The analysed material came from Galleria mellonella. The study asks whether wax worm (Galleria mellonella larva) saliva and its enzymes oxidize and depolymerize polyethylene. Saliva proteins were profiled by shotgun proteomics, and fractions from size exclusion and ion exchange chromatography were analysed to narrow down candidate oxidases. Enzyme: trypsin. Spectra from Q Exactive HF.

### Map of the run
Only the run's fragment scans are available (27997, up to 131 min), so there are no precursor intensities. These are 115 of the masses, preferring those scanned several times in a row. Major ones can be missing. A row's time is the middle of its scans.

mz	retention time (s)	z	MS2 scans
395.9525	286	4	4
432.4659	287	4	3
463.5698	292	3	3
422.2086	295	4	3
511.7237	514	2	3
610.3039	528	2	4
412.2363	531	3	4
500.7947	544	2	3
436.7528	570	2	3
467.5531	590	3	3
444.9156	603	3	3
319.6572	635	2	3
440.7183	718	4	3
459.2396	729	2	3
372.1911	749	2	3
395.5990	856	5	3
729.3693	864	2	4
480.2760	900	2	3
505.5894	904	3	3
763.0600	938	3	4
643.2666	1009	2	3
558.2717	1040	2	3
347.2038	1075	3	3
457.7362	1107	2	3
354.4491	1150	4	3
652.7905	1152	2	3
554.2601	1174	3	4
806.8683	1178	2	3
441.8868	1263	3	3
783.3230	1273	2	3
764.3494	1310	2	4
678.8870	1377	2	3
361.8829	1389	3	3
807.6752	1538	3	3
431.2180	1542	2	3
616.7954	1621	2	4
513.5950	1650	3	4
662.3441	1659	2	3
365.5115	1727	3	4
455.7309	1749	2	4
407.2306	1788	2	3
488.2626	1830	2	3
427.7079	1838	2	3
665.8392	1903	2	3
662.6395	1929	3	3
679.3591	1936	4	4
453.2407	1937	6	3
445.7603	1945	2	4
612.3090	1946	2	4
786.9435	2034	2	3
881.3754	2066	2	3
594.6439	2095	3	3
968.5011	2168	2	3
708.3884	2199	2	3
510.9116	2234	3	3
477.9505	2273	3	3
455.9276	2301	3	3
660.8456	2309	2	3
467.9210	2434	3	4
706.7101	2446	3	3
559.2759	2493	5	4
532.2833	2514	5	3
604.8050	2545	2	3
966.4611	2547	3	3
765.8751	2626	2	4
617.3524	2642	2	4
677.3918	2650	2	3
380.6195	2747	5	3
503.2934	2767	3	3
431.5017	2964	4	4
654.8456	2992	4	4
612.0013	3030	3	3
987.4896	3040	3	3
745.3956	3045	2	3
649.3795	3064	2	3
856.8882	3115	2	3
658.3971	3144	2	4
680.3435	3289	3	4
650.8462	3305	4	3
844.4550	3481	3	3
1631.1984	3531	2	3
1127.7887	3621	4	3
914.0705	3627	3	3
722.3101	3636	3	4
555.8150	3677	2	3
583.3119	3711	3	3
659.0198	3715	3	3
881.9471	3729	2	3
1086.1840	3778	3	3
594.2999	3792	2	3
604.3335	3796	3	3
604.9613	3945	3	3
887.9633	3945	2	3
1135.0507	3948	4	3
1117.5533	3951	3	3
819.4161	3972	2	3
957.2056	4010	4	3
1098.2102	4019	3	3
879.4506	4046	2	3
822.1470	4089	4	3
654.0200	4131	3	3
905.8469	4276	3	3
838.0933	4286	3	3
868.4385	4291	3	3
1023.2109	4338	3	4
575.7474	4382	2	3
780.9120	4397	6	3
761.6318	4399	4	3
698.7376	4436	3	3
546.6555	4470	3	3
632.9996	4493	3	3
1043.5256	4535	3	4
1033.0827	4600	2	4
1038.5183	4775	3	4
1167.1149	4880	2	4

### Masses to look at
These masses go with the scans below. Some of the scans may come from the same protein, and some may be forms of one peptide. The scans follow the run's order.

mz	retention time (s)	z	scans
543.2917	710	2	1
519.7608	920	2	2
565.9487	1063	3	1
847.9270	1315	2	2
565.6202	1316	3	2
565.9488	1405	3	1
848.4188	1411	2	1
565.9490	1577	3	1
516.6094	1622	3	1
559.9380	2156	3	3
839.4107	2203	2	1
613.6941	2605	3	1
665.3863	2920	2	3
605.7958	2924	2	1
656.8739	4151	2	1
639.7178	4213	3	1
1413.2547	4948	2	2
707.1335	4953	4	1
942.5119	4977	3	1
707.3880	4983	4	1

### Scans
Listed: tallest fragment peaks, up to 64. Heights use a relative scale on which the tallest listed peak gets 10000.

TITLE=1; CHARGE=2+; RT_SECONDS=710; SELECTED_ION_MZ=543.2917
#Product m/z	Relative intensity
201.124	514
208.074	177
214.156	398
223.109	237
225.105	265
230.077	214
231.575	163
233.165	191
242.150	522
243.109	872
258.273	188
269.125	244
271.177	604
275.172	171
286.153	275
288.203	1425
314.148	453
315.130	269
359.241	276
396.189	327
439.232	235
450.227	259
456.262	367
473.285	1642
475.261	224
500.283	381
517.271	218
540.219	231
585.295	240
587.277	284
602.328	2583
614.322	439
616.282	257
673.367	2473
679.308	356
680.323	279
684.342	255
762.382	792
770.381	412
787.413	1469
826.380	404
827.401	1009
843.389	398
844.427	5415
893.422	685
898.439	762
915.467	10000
ID: AVAGNAENALR
Conf.: 99%
Close rivals: none
Peak labels: y9 = 915.47, y8 = 844.43, y5 = 602.33, y6 = 673.37, y4 = 473.29, y7 = 787.41, y2 = 288.20, y8-17 = 827.40, AGN internal = 243.11, y9-17 = 898.44, y2-17 = 271.18, b3 = 242.15, AGNA internal = 314.15, y7-17 = 770.38, a3 = 214.16, y4-17 = 456.26, b5-17 = 396.19, y3 = 359.24, NAE internal = 315.13, y5-17 = 585.30

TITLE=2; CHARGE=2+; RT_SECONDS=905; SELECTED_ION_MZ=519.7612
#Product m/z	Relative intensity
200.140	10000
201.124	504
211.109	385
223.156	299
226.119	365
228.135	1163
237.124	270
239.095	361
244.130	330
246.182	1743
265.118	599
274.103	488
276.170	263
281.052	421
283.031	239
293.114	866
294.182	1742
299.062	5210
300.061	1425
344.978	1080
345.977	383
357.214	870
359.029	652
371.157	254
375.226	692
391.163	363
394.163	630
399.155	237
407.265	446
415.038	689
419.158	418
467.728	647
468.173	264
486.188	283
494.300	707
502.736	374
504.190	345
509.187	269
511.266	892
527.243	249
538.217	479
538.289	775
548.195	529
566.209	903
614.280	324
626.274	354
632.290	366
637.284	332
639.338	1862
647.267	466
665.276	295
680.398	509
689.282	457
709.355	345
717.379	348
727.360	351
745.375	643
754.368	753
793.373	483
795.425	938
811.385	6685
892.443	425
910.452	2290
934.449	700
ID: NIGDTYEVK
Conf.: 99%
Close rivals: none
Peak labels: a2 = 200.14, y7 = 811.39, y5 = 639.34, y2 = 246.18, b2 = 228.14, y3-18 = 357.21, YE internal = 293.11, y4 = 538.29, y6 = 754.37, y3 = 375.23, TYE internal = 394.16, TY internal = 265.12, GDT internal = 274.10, y7-18 = 793.37, b6-17 = 647.27, b2-17 = 211.11, TY-28 internal = 237.12, DTYE internal = 509.19

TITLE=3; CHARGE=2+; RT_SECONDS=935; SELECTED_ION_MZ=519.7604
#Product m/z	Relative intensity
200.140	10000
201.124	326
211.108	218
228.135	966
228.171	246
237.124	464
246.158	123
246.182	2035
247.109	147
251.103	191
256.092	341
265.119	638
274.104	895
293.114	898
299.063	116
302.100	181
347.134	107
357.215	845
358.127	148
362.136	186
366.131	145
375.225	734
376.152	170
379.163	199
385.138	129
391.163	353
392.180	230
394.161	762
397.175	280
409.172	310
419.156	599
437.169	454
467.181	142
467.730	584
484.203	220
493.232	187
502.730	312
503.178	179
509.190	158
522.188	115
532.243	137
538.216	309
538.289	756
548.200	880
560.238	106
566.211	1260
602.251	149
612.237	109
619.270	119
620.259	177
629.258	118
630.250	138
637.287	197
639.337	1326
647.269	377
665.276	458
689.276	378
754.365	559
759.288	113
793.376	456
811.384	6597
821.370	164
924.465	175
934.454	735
Same precursor as scan 2. Shared peaks include scan 2's b2, y2, y3, y4, y5, y6 and y7.
ID: NIGDTYEVK
Conf.: 99%
Close rivals: none
Peak labels: a2 = 200.14, y7 = 811.38, y2 = 246.18, y5 = 639.34, b2 = 228.14, YE internal = 293.11, GDT internal = 274.10, y3-18 = 357.22, TYE internal = 394.16, y4 = 538.29, y3 = 375.23, TY internal = 265.12, y6 = 754.37, TY-28 internal = 237.12, y7-18 = 793.38, GDTY internal = 437.17, b6-17 = 647.27, GDT-18 internal = 256.09, y2-18 = 228.17, YEV internal = 392.18, b5-17 = 484.20, b2-17 = 211.11, TYEV internal = 493.23, y8 = 924.47, TYE-18 internal = 376.15, DTYE internal = 509.19, TY-18 internal = 247.11

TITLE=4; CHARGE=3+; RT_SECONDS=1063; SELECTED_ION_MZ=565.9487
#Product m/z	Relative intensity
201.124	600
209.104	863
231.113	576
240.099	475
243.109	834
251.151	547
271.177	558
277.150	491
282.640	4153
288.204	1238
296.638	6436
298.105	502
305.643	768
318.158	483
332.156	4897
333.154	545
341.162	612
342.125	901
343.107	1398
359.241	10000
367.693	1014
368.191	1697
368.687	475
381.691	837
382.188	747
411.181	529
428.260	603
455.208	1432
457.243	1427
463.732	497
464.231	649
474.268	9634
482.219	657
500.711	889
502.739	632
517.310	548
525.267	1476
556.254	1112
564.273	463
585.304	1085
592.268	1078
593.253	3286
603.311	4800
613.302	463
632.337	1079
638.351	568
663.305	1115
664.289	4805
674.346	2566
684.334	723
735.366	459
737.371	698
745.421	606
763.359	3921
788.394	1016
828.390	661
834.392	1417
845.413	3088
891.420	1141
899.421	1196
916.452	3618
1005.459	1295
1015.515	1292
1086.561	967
ID: QAC[Carbamidomethyl]IHAVAGNAEN[Deamidated]ALR
Conf.: 99%
Close rivals: none
Peak labels: y3 = 359.24, y4 = 474.27, b5-18^2 = 296.64, b6-18^2 = 332.16, b6-17 = 664.29, y5 = 603.31, b7-17 = 763.36, y9 = 916.45, b5-17 = 593.25, y8 = 845.41, y6 = 674.35, b4-18 = 455.21, y4-17 = 457.24, b8-17 = 834.39, b3-17 = 343.11, b10-17 = 1005.46, y10 = 1015.52, y2 = 288.20, y9-17 = 899.42, b9-17 = 891.42, b6-18 = 663.31, y5-18 = 585.30, b5-18 = 592.27, y7 = 788.39, y11 = 1086.56, b3-18 = 342.13, HA internal = 209.10, b7-18^2 = 381.69, AGN internal = 243.11, b5^2 = 305.64, y8-17 = 828.39, AC[Carbamidomethyl]IH internal = 482.22, b10-18^2 = 502.74, b6^2 = 341.16, y2-17 = 271.18, IH internal = 251.15, C[Carbamidomethyl]IH internal = 411.18

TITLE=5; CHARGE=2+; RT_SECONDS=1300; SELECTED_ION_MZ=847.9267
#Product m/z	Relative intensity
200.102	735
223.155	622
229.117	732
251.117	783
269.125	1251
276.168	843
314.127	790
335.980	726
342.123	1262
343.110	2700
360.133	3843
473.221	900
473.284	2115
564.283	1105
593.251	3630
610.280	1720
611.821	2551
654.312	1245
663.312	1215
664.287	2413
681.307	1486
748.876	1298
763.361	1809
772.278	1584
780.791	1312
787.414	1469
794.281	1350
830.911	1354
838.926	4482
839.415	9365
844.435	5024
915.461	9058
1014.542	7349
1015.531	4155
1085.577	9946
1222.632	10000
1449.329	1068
Against scan 4, the neutral mass is about 0.99 Da lighter. Shifted by that mass: that scan's y4 to 473.28, y7 to 787.41, y8 to 844.44, y9 to 915.46, y10 to 1014.54.
ID: QAC[Carbamidomethyl]IHAVAGNAENALR
Conf.: 99%
Close rivals: none
Peak labels: y12 = 1222.63, y11 = 1085.58, precursor-17^2 = 839.42, y9 = 915.46, y10 = 1014.54, y8 = 844.44, precursor-18^2 = 838.93, b3 = 360.13, b5-17 = 593.25, b3-17 = 343.11, y12^2 = 611.82, b6-17 = 664.29, y4 = 473.28, b7-17 = 763.36, b5 = 610.28, b6 = 681.31, y7 = 787.41, b3-18 = 342.12, b6-18 = 663.31, b4 = 473.22, b2 = 200.10

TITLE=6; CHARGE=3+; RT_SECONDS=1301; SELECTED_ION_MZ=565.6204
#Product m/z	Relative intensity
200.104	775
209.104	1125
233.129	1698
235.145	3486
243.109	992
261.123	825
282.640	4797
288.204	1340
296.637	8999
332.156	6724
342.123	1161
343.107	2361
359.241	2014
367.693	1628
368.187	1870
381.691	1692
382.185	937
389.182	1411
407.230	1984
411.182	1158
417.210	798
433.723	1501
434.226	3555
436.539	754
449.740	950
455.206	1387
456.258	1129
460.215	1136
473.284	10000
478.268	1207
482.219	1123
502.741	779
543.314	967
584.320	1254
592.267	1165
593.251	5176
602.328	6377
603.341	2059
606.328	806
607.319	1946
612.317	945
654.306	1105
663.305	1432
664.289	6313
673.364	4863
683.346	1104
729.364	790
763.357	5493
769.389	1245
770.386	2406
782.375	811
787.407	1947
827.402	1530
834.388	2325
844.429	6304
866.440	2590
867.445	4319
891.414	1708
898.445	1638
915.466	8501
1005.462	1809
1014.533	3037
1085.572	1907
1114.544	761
The same neutral mass as scan 5, in a different charge state and at about the same time. The peaks in common include that scan's b2, y4, y7, y8, y9, y10 and y11.
ID: QAC[Carbamidomethyl]IHAVAGNAENALR
Conf.: 99%
Close rivals: none
Peak labels: y4 = 473.28, b5-18^2 = 296.64, y9 = 915.47, b6-18^2 = 332.16, y5 = 602.33, b6-17 = 664.29, y8 = 844.43, b7-17 = 763.36, b5-17 = 593.25, y6 = 673.36, y10 = 1014.53, y7-17 = 770.39, b3-17 = 343.11, b8-17 = 834.39, y3 = 359.24, y7 = 787.41, y11 = 1085.57, b10-17 = 1005.46, b9-17 = 891.41, b7-18^2 = 381.69, y9-17 = 898.45, y8-17 = 827.40, b6-18 = 663.31, b4-18 = 455.21, y2 = 288.20, y5-18 = 584.32, b5-18 = 592.27, b3-18 = 342.12, C[Carbamidomethyl]IH internal = 411.18, y4-17 = 456.26, HA internal = 209.10, AC[Carbamidomethyl]IH internal = 482.22, AGN internal = 243.11, b7-17^2 = 382.19, b8-18^2 = 417.21, b10-18^2 = 502.74, b2 = 200.10

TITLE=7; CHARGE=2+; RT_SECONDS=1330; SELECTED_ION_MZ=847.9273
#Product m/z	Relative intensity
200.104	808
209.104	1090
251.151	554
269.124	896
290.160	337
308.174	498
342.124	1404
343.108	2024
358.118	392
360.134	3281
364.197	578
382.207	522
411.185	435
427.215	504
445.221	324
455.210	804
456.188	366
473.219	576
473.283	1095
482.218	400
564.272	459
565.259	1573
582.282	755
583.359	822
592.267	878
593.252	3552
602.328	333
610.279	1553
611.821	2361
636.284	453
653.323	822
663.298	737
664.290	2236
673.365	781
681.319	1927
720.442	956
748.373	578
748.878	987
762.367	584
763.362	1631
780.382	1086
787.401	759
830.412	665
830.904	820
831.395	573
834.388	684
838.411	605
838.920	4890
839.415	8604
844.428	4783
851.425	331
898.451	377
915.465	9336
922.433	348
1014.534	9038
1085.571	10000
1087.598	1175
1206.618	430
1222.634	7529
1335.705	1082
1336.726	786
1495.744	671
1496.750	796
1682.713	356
Same neutral mass as scan 6, at another charge and at about the same time. The peaks in common include scan 6's y4, y5, y6, y7, y8, y9, y10 and y11.
ID: QAC[Carbamidomethyl]IHAVAGNAENALR
Conf.: 99%
Close rivals: none
Peak labels: y11 = 1085.57, y9 = 915.47, y10 = 1014.53, precursor-17^2 = 839.42, y12 = 1222.63, precursor-18^2 = 838.92, y8 = 844.43, b5-17 = 593.25, b3 = 360.13, y12^2 = 611.82, b6-17 = 664.29, b3-17 = 343.11, b6 = 681.32, b7-17 = 763.36, b5 = 610.28, b3-18 = 342.12, y4 = 473.28, HA internal = 209.10, b7 = 780.38, y13 = 1335.71, y14^2+i = 748.88, b5-18 = 592.27, a6 = 653.32, b2 = 200.10, b4-18 = 455.21, y14+i = 1496.75, y6 = 673.37, y7 = 787.40, a5 = 582.28, b6-18 = 663.30, b8-17 = 834.39, y14 = 1495.74, b7-18 = 762.37, y14^2 = 748.37, b4 = 473.22, IH internal = 251.15, HAV internal = 308.17, C[Carbamidomethyl]IH internal = 411.19, AC[Carbamidomethyl]IH internal = 482.22, b4-17 = 456.19, y5 = 602.33, b8 = 851.43, a4 = 445.22

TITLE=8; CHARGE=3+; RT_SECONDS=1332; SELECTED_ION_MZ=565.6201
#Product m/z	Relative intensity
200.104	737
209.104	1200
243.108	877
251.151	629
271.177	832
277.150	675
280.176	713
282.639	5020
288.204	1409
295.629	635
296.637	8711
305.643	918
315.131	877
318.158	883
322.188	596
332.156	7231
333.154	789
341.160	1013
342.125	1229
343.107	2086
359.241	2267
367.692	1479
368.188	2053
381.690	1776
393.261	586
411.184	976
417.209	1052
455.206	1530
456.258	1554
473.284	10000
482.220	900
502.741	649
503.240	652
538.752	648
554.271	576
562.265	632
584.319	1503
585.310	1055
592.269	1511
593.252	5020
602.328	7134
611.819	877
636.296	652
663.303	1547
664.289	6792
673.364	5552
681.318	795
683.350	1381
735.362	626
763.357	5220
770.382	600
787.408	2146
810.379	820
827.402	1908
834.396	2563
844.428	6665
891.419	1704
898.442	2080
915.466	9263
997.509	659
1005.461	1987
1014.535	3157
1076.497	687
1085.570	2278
The same neutral mass as scan 5, in a different charge state. The peaks in common include that scan's b6, y4, y7, y8, y9, y10, y11 and y12^2.
ID: QAC[Carbamidomethyl]IHAVAGNAENALR
Conf.: 99%
Close rivals: none
Peak labels: y4 = 473.28, y9 = 915.47, b5-18^2 = 296.64, b6-18^2 = 332.16, y5 = 602.33, b6-17 = 664.29, y8 = 844.43, y6 = 673.36, b7-17 = 763.36, b5-17 = 593.25, y10 = 1014.54, b8-17 = 834.40, y11 = 1085.57, y3 = 359.24, y7 = 787.41, b3-17 = 343.11, y9-17 = 898.44, b10-17 = 1005.46, y8-17 = 827.40, b7-18^2 = 381.69, b9-17 = 891.42, y4-17 = 456.26, b6-18 = 663.30, b4-18 = 455.21, b5-18 = 592.27, y5-18 = 584.32, y2 = 288.20, b3-18 = 342.13, HA internal = 209.10, b8-18^2 = 417.21, b6^2 = 341.16, C[Carbamidomethyl]IH internal = 411.18, b5^2 = 305.64, AC[Carbamidomethyl]IH internal = 482.22, AGN internal = 243.11, NAE internal = 315.13, y12^2 = 611.82, y2-17 = 271.18, b6 = 681.32, b2 = 200.10, b11-17 = 1076.50, y10-17 = 997.51, b10-18^2+i = 503.24, b10-18^2 = 502.74, b11-17^2 = 538.75, IH internal = 251.15, y7-17 = 770.38, IHA internal = 322.19

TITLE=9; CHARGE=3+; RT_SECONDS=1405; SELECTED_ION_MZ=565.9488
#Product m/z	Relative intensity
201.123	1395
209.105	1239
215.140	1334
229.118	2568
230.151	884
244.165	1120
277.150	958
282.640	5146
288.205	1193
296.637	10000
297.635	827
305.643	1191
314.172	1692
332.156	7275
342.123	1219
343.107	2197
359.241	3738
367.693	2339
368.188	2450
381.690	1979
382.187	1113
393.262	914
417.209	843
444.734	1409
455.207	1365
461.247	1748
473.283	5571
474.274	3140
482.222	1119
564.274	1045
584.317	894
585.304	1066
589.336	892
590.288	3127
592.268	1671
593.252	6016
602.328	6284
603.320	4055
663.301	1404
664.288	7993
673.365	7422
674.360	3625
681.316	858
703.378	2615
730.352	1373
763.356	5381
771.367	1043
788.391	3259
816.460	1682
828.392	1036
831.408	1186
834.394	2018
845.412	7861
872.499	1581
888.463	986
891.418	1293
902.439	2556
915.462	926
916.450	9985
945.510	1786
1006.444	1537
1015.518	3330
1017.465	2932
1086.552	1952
Same precursor as scan 4, but 6 min later. A modification may sit on another residue here, which would move the fragments between the two sites. Recurring here: scan 4's b5^2, y2, y3, y7, y8, y9, y10 and y11.
ID: QAC[Carbamidomethyl]IHAVAGN[Deamidated]AENALR
Conf.: 99%
Close rivals: none
Peak labels: b5-18^2 = 296.64, y9 = 916.45, b6-17 = 664.29, y8 = 845.41, y6 = 673.37, b6-18^2 = 332.16, y5 = 602.33, b5-17 = 593.25, y4 = 473.28, b7-17 = 763.36, y3 = 359.24, y10 = 1015.52, y7 = 788.39, b3-17 = 343.11, b8-17 = 834.39, b7-18^2 = 381.69, y11 = 1086.55, b5-18 = 592.27, b10-17 = 1006.44, b6-18 = 663.30, b4-18 = 455.21, b9-17 = 891.42, HA internal = 209.11, b3-18 = 342.12, y2 = 288.21, b5^2 = 305.64, AC[Carbamidomethyl]IH internal = 482.22, y5-17 = 585.30, y7-17 = 771.37, y8-17 = 828.39, y5-18 = 584.32, b6 = 681.32, b8-18^2 = 417.21

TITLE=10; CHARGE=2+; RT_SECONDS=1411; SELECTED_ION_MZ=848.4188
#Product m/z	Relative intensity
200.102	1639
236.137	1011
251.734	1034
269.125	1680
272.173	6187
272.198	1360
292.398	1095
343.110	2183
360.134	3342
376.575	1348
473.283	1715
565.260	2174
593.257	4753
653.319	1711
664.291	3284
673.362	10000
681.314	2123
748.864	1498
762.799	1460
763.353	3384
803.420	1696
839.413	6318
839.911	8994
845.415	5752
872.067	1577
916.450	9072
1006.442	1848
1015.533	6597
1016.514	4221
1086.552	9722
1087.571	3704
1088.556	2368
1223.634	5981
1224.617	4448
Same neutral mass as scan 4, at another charge, but 6 min later. A modification may sit on another residue here, which would move the fragments between the two sites. The peaks in common include that scan's y8, y9 and y11.
ID: QAC[Carbamidomethyl]IHAVAGN[Deamidated]AENALR
Conf.: 99%
Close rivals: none
Peak labels: y6 = 673.36, y11 = 1086.55, y9 = 916.45, precursor-17^2 = 839.91, precursor-18^2 = 839.41, y8 = 845.42, b5-17 = 593.26, b7-17 = 763.35, b3 = 360.13, b6-17 = 664.29, b3-17 = 343.11, b6 = 681.31, b10-17 = 1006.44, y4 = 473.28, a6 = 653.32, b2 = 200.10, y14^2 = 748.86

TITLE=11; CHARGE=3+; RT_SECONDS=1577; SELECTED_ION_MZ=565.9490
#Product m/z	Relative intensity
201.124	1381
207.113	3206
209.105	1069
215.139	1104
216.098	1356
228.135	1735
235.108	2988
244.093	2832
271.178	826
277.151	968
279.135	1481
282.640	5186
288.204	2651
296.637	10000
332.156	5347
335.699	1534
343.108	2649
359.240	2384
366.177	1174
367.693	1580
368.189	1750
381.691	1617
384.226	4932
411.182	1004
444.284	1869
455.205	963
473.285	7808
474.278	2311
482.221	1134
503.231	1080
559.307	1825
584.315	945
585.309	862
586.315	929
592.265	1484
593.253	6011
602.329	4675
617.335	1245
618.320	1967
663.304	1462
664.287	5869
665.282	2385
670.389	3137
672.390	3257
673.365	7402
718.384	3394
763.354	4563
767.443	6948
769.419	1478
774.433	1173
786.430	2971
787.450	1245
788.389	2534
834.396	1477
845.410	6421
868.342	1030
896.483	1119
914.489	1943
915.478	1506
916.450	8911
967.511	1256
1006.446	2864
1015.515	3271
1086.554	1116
Same precursor as scan 9, but 3 min later. Recurring here: that scan's y4, y5, y6, y7, y8, y9, y10 and y11.
ID: QAC[Carbamidomethyl]IHAVAGN[Deamidated]AENALR
Conf.: 99%
Close rivals: none
Peak labels: b5-18^2 = 296.64, y9 = 916.45, y4 = 473.29, y6 = 673.37, y8 = 845.41, b5-17 = 593.25, b6-17 = 664.29, b6-18^2 = 332.16, y5 = 602.33, b7-17 = 763.35, y10 = 1015.52, b10-17 = 1006.45, EN internal = 244.09, y2 = 288.20, b3-17 = 343.11, y7 = 788.39, y3 = 359.24, VAG internal = 228.14, b7-18^2 = 381.69, b5-18 = 592.27, b8-17 = 834.40, b6-18 = 663.30, EN-28 internal = 216.10, AC[Carbamidomethyl]IH internal = 482.22, y11 = 1086.55, b10-18^2 = 503.23, HA internal = 209.11, C[Carbamidomethyl]IH internal = 411.18, b4-18 = 455.21, y5-18 = 584.32, y2-17 = 271.18

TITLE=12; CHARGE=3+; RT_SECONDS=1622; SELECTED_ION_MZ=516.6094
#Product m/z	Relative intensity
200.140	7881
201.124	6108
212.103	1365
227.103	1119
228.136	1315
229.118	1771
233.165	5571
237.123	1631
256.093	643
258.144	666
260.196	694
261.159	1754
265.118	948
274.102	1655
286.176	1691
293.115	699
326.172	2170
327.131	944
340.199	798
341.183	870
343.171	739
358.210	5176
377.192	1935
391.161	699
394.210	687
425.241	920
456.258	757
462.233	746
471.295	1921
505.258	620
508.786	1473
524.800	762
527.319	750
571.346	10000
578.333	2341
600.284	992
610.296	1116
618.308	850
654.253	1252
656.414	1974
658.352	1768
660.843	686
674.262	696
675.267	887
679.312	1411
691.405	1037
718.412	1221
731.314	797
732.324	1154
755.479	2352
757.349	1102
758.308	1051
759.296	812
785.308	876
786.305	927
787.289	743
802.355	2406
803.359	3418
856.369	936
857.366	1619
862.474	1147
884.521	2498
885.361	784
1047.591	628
Relative to scan 2, this peptide measures about 509.30 Da heavier. The peaks in common include scan 2's b2. Shifted by that mass: scan 2's y2 to 755.48 (y6 here), y3 to 884.52 (y7 here), y4 to 1047.59 (y8 here).
ID: NIGDTYEVK[Carbamidomethyl]LPNK
Conf.: 90%
Close rivals: none
Peak labels: a2 = 200.14, y3 = 358.21, y7 = 884.52, y6 = 755.48, y5 = 656.41, y4 = 471.30, y2 = 261.16, b2 = 228.14, y3-17 = 341.18, y3-18 = 340.20, EVK[Carbamidomethyl]L internal = 527.32, y11^2 = 660.84, y8 = 1047.59

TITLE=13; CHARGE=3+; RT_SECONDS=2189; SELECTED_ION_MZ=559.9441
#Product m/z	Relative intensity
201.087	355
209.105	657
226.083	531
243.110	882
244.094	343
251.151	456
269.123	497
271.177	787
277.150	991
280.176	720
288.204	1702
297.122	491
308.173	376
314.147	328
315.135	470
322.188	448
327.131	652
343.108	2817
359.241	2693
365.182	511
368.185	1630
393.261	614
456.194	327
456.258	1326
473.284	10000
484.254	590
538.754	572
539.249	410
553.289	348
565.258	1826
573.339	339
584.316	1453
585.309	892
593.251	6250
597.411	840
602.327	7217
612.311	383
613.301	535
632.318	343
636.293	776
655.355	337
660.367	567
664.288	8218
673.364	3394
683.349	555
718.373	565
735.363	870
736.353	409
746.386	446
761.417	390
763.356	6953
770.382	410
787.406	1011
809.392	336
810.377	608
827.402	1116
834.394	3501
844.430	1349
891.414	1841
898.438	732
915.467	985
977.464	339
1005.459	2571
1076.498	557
Against scan 8, the neutral mass is about 17.03 Da lighter. Recurring here: that scan's y2, y3, y4, y5, y6, y7, y8 and y9. Shifted by that mass: scan 8's b6 to 664.29.
ID: [Gln->pyro-Glu]-QAC[Carbamidomethyl]IHAVAGNAENALR
Conf.: 99%
Close rivals: none
Peak labels: y4 = 473.28, b6 = 664.29, y5 = 602.33, b7 = 763.36, b5 = 593.25, b8 = 834.39, y6 = 673.36, b3 = 343.11, y3 = 359.24, b10 = 1005.46, b9 = 891.41, a5 = 565.26, y2 = 288.20, y5-18 = 584.32, y8 = 844.43, y4-17 = 456.26, y8-17 = 827.40, y7 = 787.41, y9 = 915.47, AGN internal = 243.11, a7 = 735.36, y2-17 = 271.18, a6 = 636.29, y9-17 = 898.44, HA internal = 209.11, b11^2 = 538.75, b11 = 1076.50, EN-18 internal = 226.08, IH internal = 251.15, IHA internal = 322.19, y7-17 = 770.38, HAV internal = 308.17, AE internal = 201.09, EN internal = 244.09, a10 = 977.46, y6-18 = 655.36, AGNA internal = 314.15, b4 = 456.19

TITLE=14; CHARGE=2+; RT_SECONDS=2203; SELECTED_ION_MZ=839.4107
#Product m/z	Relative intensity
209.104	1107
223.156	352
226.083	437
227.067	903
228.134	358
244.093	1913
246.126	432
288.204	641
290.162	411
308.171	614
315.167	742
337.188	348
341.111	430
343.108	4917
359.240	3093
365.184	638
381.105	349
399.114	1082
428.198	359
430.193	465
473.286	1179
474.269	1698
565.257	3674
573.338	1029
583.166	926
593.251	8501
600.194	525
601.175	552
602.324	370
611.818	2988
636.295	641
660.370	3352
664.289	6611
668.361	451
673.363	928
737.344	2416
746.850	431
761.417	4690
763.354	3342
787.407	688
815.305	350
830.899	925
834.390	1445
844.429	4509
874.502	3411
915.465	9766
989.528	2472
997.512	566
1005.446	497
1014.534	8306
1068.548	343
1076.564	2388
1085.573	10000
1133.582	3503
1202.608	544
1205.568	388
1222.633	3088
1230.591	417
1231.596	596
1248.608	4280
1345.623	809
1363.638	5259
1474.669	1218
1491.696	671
Same neutral mass as scan 13, at another charge and at about the same time. The peaks in common include scan 13's y2, y3, y4, y5, y6, y7, y8 and y9.
ID: [Gln->pyro-Glu]-QAC[Carbamidomethyl]IHAVAGNAENALR
Conf.: 99%
Close rivals: none
Peak labels: y11 = 1085.57, y9 = 915.47, b5 = 593.25, y10 = 1014.53, b6 = 664.29, b3 = 343.11, y8 = 844.43, a5 = 565.26, b7 = 763.35, y3 = 359.24, y12 = 1222.63, y12^2 = 611.82, EN internal = 244.09, b8 = 834.39, y4 = 473.29, HA internal = 209.10, y6 = 673.36, precursor-17^2 = 830.90, y7 = 787.41, y2 = 288.20, a6 = 636.30, HAV internal = 308.17, y10-17 = 997.51, y13^2 = 668.36, EN-18 internal = 226.08, y5 = 602.32, VAG internal = 228.13, y11-17 = 1068.55

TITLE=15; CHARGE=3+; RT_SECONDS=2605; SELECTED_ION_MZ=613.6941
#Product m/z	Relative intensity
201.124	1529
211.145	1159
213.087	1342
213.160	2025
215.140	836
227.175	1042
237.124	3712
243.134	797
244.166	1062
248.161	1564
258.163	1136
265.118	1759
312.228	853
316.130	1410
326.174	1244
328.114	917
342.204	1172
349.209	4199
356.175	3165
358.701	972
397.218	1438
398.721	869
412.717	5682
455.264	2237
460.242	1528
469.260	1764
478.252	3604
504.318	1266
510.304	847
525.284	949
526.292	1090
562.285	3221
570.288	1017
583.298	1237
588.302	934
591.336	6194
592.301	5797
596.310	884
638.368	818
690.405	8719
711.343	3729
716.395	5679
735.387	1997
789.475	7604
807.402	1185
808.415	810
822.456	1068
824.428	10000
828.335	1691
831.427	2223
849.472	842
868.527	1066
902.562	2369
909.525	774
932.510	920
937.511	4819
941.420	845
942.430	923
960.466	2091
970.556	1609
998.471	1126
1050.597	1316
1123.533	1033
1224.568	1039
ID: LPNK[Carbamidomethyl]QADILVVIETTK
Conf.: 65%
Close rivals: [Carbamidomethyl]-LPNKQADILVVIETTK (5%)
The peaks do not settle the modification site.
Peak labels (best match): b7 = 824.43, y6 = 690.41, y7 = 789.48, y5 = 591.34, b7^2 = 412.72, b8 = 937.51, y3 = 349.21, PNK[Carbamidomethyl]QAD internal = 711.34, y4 = 478.25, y8 = 902.56, LV internal = 213.16, b8^2 = 469.26, y2 = 248.16, y4-18 = 460.24, PNK[Carbamidomethyl] internal = 397.22, b9 = 1050.60, b7-17 = 807.40, DIL internal = 342.20, b2 = 211.15, IL internal = 227.18, LVV internal = 312.23, b4 = 510.30, IE-28 internal = 215.14, b5 = 638.37, IE internal = 243.13

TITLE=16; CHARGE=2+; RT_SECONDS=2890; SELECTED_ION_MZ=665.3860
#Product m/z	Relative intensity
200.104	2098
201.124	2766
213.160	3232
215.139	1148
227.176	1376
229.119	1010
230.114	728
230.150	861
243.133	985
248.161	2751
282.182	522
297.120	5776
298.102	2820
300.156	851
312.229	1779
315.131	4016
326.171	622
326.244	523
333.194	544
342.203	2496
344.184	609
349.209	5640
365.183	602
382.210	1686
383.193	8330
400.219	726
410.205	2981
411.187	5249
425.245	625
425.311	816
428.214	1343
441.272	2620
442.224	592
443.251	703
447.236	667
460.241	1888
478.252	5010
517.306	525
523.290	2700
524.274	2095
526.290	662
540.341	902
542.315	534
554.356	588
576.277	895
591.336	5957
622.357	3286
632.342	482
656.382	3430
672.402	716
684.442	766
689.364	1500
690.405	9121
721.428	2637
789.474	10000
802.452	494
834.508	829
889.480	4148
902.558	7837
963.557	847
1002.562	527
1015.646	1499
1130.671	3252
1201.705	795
ID: QADILVVIETTK
Conf.: 99%
Close rivals: none
Peak labels: y7 = 789.47, y6 = 690.41, y8 = 902.56, y5 = 591.34, b3-18 = 297.12, y3 = 349.21, b4-17 = 411.19, y4 = 478.25, b3 = 315.13, precursor-18^2 = 656.38, b6-18 = 622.36, y10 = 1130.67, LV internal = 213.16, b4-18 = 410.21, b3-17 = 298.10, DI-28 internal = 201.12, y2 = 248.16, b5-18 = 523.29, b7-18 = 721.43, DILV internal = 441.27, DIL internal = 342.20, b2 = 200.10, b5-17 = 524.27, y4-18 = 460.24, LVV internal = 312.23, y9 = 1015.65, IL internal = 227.18, b4 = 428.21, IE-28 internal = 215.14, DI internal = 229.12, IE internal = 243.13, y2-18 = 230.15, ADI internal = 300.16, b9-18 = 963.56, b8-18 = 834.51, ILVV internal = 425.31, y11 = 1201.71, a4 = 400.22, VIET internal = 443.25, IET-18 internal = 326.17, IET internal = 344.18, ILV internal = 326.24

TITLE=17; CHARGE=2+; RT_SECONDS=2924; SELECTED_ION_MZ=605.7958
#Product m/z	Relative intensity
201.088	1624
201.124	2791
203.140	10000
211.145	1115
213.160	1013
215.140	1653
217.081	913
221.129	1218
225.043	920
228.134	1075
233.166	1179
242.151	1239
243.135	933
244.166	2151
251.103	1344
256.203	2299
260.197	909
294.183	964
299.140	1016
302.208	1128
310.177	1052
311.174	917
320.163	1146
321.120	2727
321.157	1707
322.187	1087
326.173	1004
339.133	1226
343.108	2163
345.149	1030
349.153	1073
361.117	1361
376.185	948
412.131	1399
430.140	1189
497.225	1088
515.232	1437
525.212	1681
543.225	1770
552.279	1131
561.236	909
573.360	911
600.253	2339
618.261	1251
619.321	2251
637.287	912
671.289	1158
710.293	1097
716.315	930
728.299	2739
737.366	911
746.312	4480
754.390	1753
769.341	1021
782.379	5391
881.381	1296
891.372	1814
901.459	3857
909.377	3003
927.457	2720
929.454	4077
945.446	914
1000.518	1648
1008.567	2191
ID: EAC[Carbamidomethyl]SLGAGYVAL
Conf.: 99%
Close rivals: none
Peak labels: y2 = 203.14, b8 = 746.31, b9 = 909.38, b8-18 = 728.30, b6-18 = 600.25, b3-18 = 343.11, b9-18 = 891.37, b5-18 = 543.23, b2 = 201.09, b3 = 361.12, a9 = 881.38, b6 = 618.26, LGA internal = 242.15, b4-18 = 430.14, b7-18 = 671.29, GYV internal = 320.16, y3 = 302.21, GAGY internal = 349.15, b5 = 561.24

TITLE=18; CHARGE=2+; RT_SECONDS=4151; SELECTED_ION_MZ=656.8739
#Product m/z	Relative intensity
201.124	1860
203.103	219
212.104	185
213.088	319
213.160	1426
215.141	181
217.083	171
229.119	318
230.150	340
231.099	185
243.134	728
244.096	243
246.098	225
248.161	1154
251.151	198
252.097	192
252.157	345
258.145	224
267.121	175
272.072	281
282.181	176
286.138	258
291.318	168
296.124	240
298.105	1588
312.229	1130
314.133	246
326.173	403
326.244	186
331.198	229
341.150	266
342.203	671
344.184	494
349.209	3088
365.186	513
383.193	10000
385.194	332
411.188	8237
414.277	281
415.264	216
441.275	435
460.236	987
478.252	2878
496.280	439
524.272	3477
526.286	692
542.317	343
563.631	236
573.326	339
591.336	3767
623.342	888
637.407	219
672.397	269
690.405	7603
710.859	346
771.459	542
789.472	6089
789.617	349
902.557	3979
Compared with scan 16, this peptide measures about 17.02 Da lighter. Recurring here: that scan's y2, y3, y4, y5, y6, y7 and y8. Moved by the same mass: scan 16's b3 to 298.11, b4 to 411.19.
ID: [Gln->pyro-Glu]-QADILVVIETTK
Conf.: 99%
Close rivals: none
Peak labels: a4 = 383.19, b4 = 411.19, y6 = 690.41, y7 = 789.47, y8 = 902.56, y5 = 591.34, b5 = 524.27, y3 = 349.21, y4 = 478.25, DI-28 internal = 201.12, b3 = 298.11, LV internal = 213.16, y2 = 248.16, LVV internal = 312.23, y4-18 = 460.24, b6 = 623.34, IE internal = 243.13, DIL internal = 342.20, y7-18 = 771.46, IET internal = 344.18, a5 = 496.28, DILV internal = 441.28, IET-18 internal = 326.17, y2-18 = 230.15, y5-18 = 573.33, ET-18 internal = 213.09, DI internal = 229.12, y6-18 = 672.40, y3-18 = 331.20, TT internal = 203.10, ILV internal = 326.24, ET internal = 231.10, IE-28 internal = 215.14

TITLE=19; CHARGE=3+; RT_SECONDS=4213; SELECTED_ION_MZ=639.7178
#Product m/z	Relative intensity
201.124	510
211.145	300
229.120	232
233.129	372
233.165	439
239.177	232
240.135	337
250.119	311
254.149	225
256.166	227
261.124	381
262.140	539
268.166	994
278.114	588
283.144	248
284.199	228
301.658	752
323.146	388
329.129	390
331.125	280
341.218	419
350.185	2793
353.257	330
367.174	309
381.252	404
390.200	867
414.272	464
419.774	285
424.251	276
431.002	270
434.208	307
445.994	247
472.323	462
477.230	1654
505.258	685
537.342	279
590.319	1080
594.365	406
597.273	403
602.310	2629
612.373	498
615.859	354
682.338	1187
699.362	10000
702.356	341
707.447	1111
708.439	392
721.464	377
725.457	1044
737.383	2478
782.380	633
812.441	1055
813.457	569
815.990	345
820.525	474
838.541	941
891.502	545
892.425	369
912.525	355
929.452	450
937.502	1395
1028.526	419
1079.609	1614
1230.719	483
ID: VALGLGTLLPAVLPPAC[Carbamidomethyl]VR
Conf.: 99%
Close rivals: none
Peak labels: y6 = 699.36, y6^2 = 350.19, y5 = 602.31, y10 = 1079.61, y6-17 = 682.34, b8-18 = 707.45, y7 = 812.44, b8 = 725.46, PAV internal = 268.17, b9 = 838.54, y5^2 = 301.66, y4 = 505.26, b7 = 612.37, b9-18 = 820.53, b4 = 341.22, b7-18 = 594.37, LPAV internal = 381.25, PAC[Carbamidomethyl] internal = 329.13, LP internal = 211.15, b3 = 284.20

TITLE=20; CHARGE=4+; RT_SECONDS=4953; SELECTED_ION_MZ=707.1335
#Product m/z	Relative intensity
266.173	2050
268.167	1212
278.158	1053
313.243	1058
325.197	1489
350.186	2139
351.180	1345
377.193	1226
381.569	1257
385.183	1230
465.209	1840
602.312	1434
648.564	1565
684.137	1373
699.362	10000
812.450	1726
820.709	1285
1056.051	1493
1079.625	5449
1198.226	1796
Against scan 19, the neutral mass is about 908.37 Da heavier. Shared peaks include that scan's y5, y6, y6^2 and y7.
ID: EAC[Carbamidomethyl]SLGAGYVALGLGTLLPAVLPPAC[Carbamidomethyl]VR
Conf.: 60%
Close rivals: none
Peak labels: y6 = 699.36, y6^2 = 350.19, y7 = 812.45, y5 = 602.31, PAV internal = 268.17

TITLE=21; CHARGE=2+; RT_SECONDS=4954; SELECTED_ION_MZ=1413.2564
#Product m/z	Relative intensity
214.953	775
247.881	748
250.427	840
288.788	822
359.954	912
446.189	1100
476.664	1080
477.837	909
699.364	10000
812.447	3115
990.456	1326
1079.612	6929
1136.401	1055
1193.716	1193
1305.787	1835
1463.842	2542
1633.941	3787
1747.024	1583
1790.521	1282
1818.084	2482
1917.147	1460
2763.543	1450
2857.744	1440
Against scan 19, the neutral mass is about 908.37 Da heavier. Shared peaks include that scan's y6, y7 and y10.
ID: EAC[Carbamidomethyl]SLGAGYVALGLGTLLPAVLPPAC[Carbamidomethyl]VR
Conf.: 90%
Close rivals: none
Peak labels: y6 = 699.36, y10 = 1079.61, y16 = 1633.94, y7 = 812.45, y14 = 1463.84, y18 = 1818.08, y12 = 1305.79, y17 = 1747.02, y19 = 1917.15

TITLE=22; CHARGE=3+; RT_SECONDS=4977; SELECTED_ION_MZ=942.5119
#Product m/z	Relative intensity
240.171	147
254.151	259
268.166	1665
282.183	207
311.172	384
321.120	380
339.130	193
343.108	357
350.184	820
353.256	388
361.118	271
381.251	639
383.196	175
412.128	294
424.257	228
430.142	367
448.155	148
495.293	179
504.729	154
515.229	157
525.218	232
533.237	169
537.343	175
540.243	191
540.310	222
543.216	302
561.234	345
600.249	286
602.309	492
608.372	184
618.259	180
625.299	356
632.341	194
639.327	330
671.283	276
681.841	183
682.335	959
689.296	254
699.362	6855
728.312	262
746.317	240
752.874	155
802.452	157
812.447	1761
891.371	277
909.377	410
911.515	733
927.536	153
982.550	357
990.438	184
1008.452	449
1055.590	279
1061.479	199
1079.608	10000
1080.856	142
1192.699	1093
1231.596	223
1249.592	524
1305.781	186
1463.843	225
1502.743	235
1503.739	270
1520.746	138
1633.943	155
The same neutral mass as scan 21, at another charge and at about the same time. The peaks in common include that scan's y6, y7, y10, y12, y14 and y16.
ID: EAC[Carbamidomethyl]SLGAGYVALGLGTLLPAVLPPAC[Carbamidomethyl]VR
Conf.: 99%
Close rivals: none
Peak labels: y10 = 1079.61, y6 = 699.36, y7 = 812.45, PAV internal = 268.17, y11 = 1192.70, y6-17 = 682.34, y6^2 = 350.18, y8 = 911.52, LPAV internal = 381.25, b13 = 1249.59, y5 = 602.31, b10 = 1008.45, b9 = 909.38, b4-18 = 430.14, b3-18 = 343.11, y9 = 982.55, b5 = 561.23, b5-18 = 543.22, b6-18 = 600.25, b9-18 = 891.37, b7-18 = 671.28, b3 = 361.12, b16-18+i = 1503.74, b8-18 = 728.31, b7 = 689.30, b8 = 746.32, b16-18 = 1502.74, y14 = 1463.84, b13-18 = 1231.60, y10^2 = 540.31, LPA internal = 282.18, b11-18 = 1061.48, y12 = 1305.78, b10-18 = 990.44, b6 = 618.26, a5 = 533.24, y16 = 1633.94, b4 = 448.16, b16 = 1520.75

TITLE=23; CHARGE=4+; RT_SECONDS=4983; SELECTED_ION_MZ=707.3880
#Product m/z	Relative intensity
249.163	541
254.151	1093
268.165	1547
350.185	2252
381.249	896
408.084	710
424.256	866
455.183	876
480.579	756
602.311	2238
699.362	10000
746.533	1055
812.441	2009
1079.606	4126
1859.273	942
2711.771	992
ID: EAC[Carbamidomethyl]SLGAGYVALGLGTLLPAVLPPAC[Carbamidomethyl]VR via the M+1 peak
Conf.: 60%
Close rivals: none
Peak labels: y6 = 699.36, y10 = 1079.61, y6^2 = 350.19, y5 = 602.31, y7 = 812.44, PAV internal = 268.17, LPAV internal = 381.25

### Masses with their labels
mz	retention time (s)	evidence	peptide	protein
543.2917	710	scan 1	AVAGNAENALR	Apolipophorin isoform X1 (A0A6J1X726)
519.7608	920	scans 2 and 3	NIGDTYEVK	Apolipophorin isoform X1 (A0A6J1X726)
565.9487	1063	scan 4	QAC[Carbamidomethyl]IHAVAGNAEN[Deamidated]ALR	Apolipophorin isoform X1 (A0A6J1X726)
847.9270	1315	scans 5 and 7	QAC[Carbamidomethyl]IHAVAGNAENALR	Apolipophorin isoform X1 (A0A6J1X726)
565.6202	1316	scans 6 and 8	QAC[Carbamidomethyl]IHAVAGNAENALR	Apolipophorin isoform X1 (A0A6J1X726)
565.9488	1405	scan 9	QAC[Carbamidomethyl]IHAVAGN[Deamidated]AENALR	Apolipophorin isoform X1 (A0A6J1X726)
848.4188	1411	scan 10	QAC[Carbamidomethyl]IHAVAGN[Deamidated]AENALR	Apolipophorin isoform X1 (A0A6J1X726)
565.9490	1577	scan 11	QAC[Carbamidomethyl]IHAVAGN[Deamidated]AENALR	Apolipophorin isoform X1 (A0A6J1X726)
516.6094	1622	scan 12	NIGDTYEVK[Carbamidomethyl]LPNK	Apolipophorin isoform X1 (A0A6J1X726)
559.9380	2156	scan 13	[Gln->pyro-Glu]-QAC[Carbamidomethyl]IHAVAGNAENALR	Apolipophorin isoform X1 (A0A6J1X726)
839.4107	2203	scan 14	[Gln->pyro-Glu]-QAC[Carbamidomethyl]IHAVAGNAENALR	Apolipophorin isoform X1 (A0A6J1X726)
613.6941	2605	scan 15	LPNK[Carbamidomethyl]QADILVVIETTK (uncertain)	Apolipophorin isoform X1 (A0A6J1X726), if the peptide is right
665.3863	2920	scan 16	QADILVVIETTK	Apolipophorin isoform X1 (A0A6J1X726)
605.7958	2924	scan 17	EAC[Carbamidomethyl]SLGAGYVAL	Apolipophorin isoform X1 (A0A6J1X726)
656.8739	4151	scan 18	[Gln->pyro-Glu]-QADILVVIETTK	Apolipophorin isoform X1 (A0A6J1X726)
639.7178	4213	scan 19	VALGLGTLLPAVLPPAC[Carbamidomethyl]VR	Apolipophorin isoform X1 (A0A6J1X726)
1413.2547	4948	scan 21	EAC[Carbamidomethyl]SLGAGYVALGLGTLLPAVLPPAC[Carbamidomethyl]VR	Apolipophorin isoform X1 (A0A6J1X726)
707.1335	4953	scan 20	EAC[Carbamidomethyl]SLGAGYVALGLGTLLPAVLPPAC[Carbamidomethyl]VR (uncertain)	Apolipophorin isoform X1 (A0A6J1X726), if the peptide is right
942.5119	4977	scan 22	EAC[Carbamidomethyl]SLGAGYVALGLGTLLPAVLPPAC[Carbamidomethyl]VR	Apolipophorin isoform X1 (A0A6J1X726)
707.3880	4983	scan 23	EAC[Carbamidomethyl]SLGAGYVALGLGTLLPAVLPPAC[Carbamidomethyl]VR via the M+1 peak (uncertain)	Apolipophorin isoform X1 (A0A6J1X726), if the peptide is right

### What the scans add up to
- Scans 1, 2, 3, 4, 5, 6, 7, 8, 9, 10, 11, 12, 13, 14, 16, 17, 18, 19, 21 and 22: 8 peptides of Apolipophorin isoform X1 (LOC113521068, A0A6J1X726). These scans cover residues 2948-2991 and 3000-3024 of its 3305 residues. Scans 15, 20 and 23 may belong here too.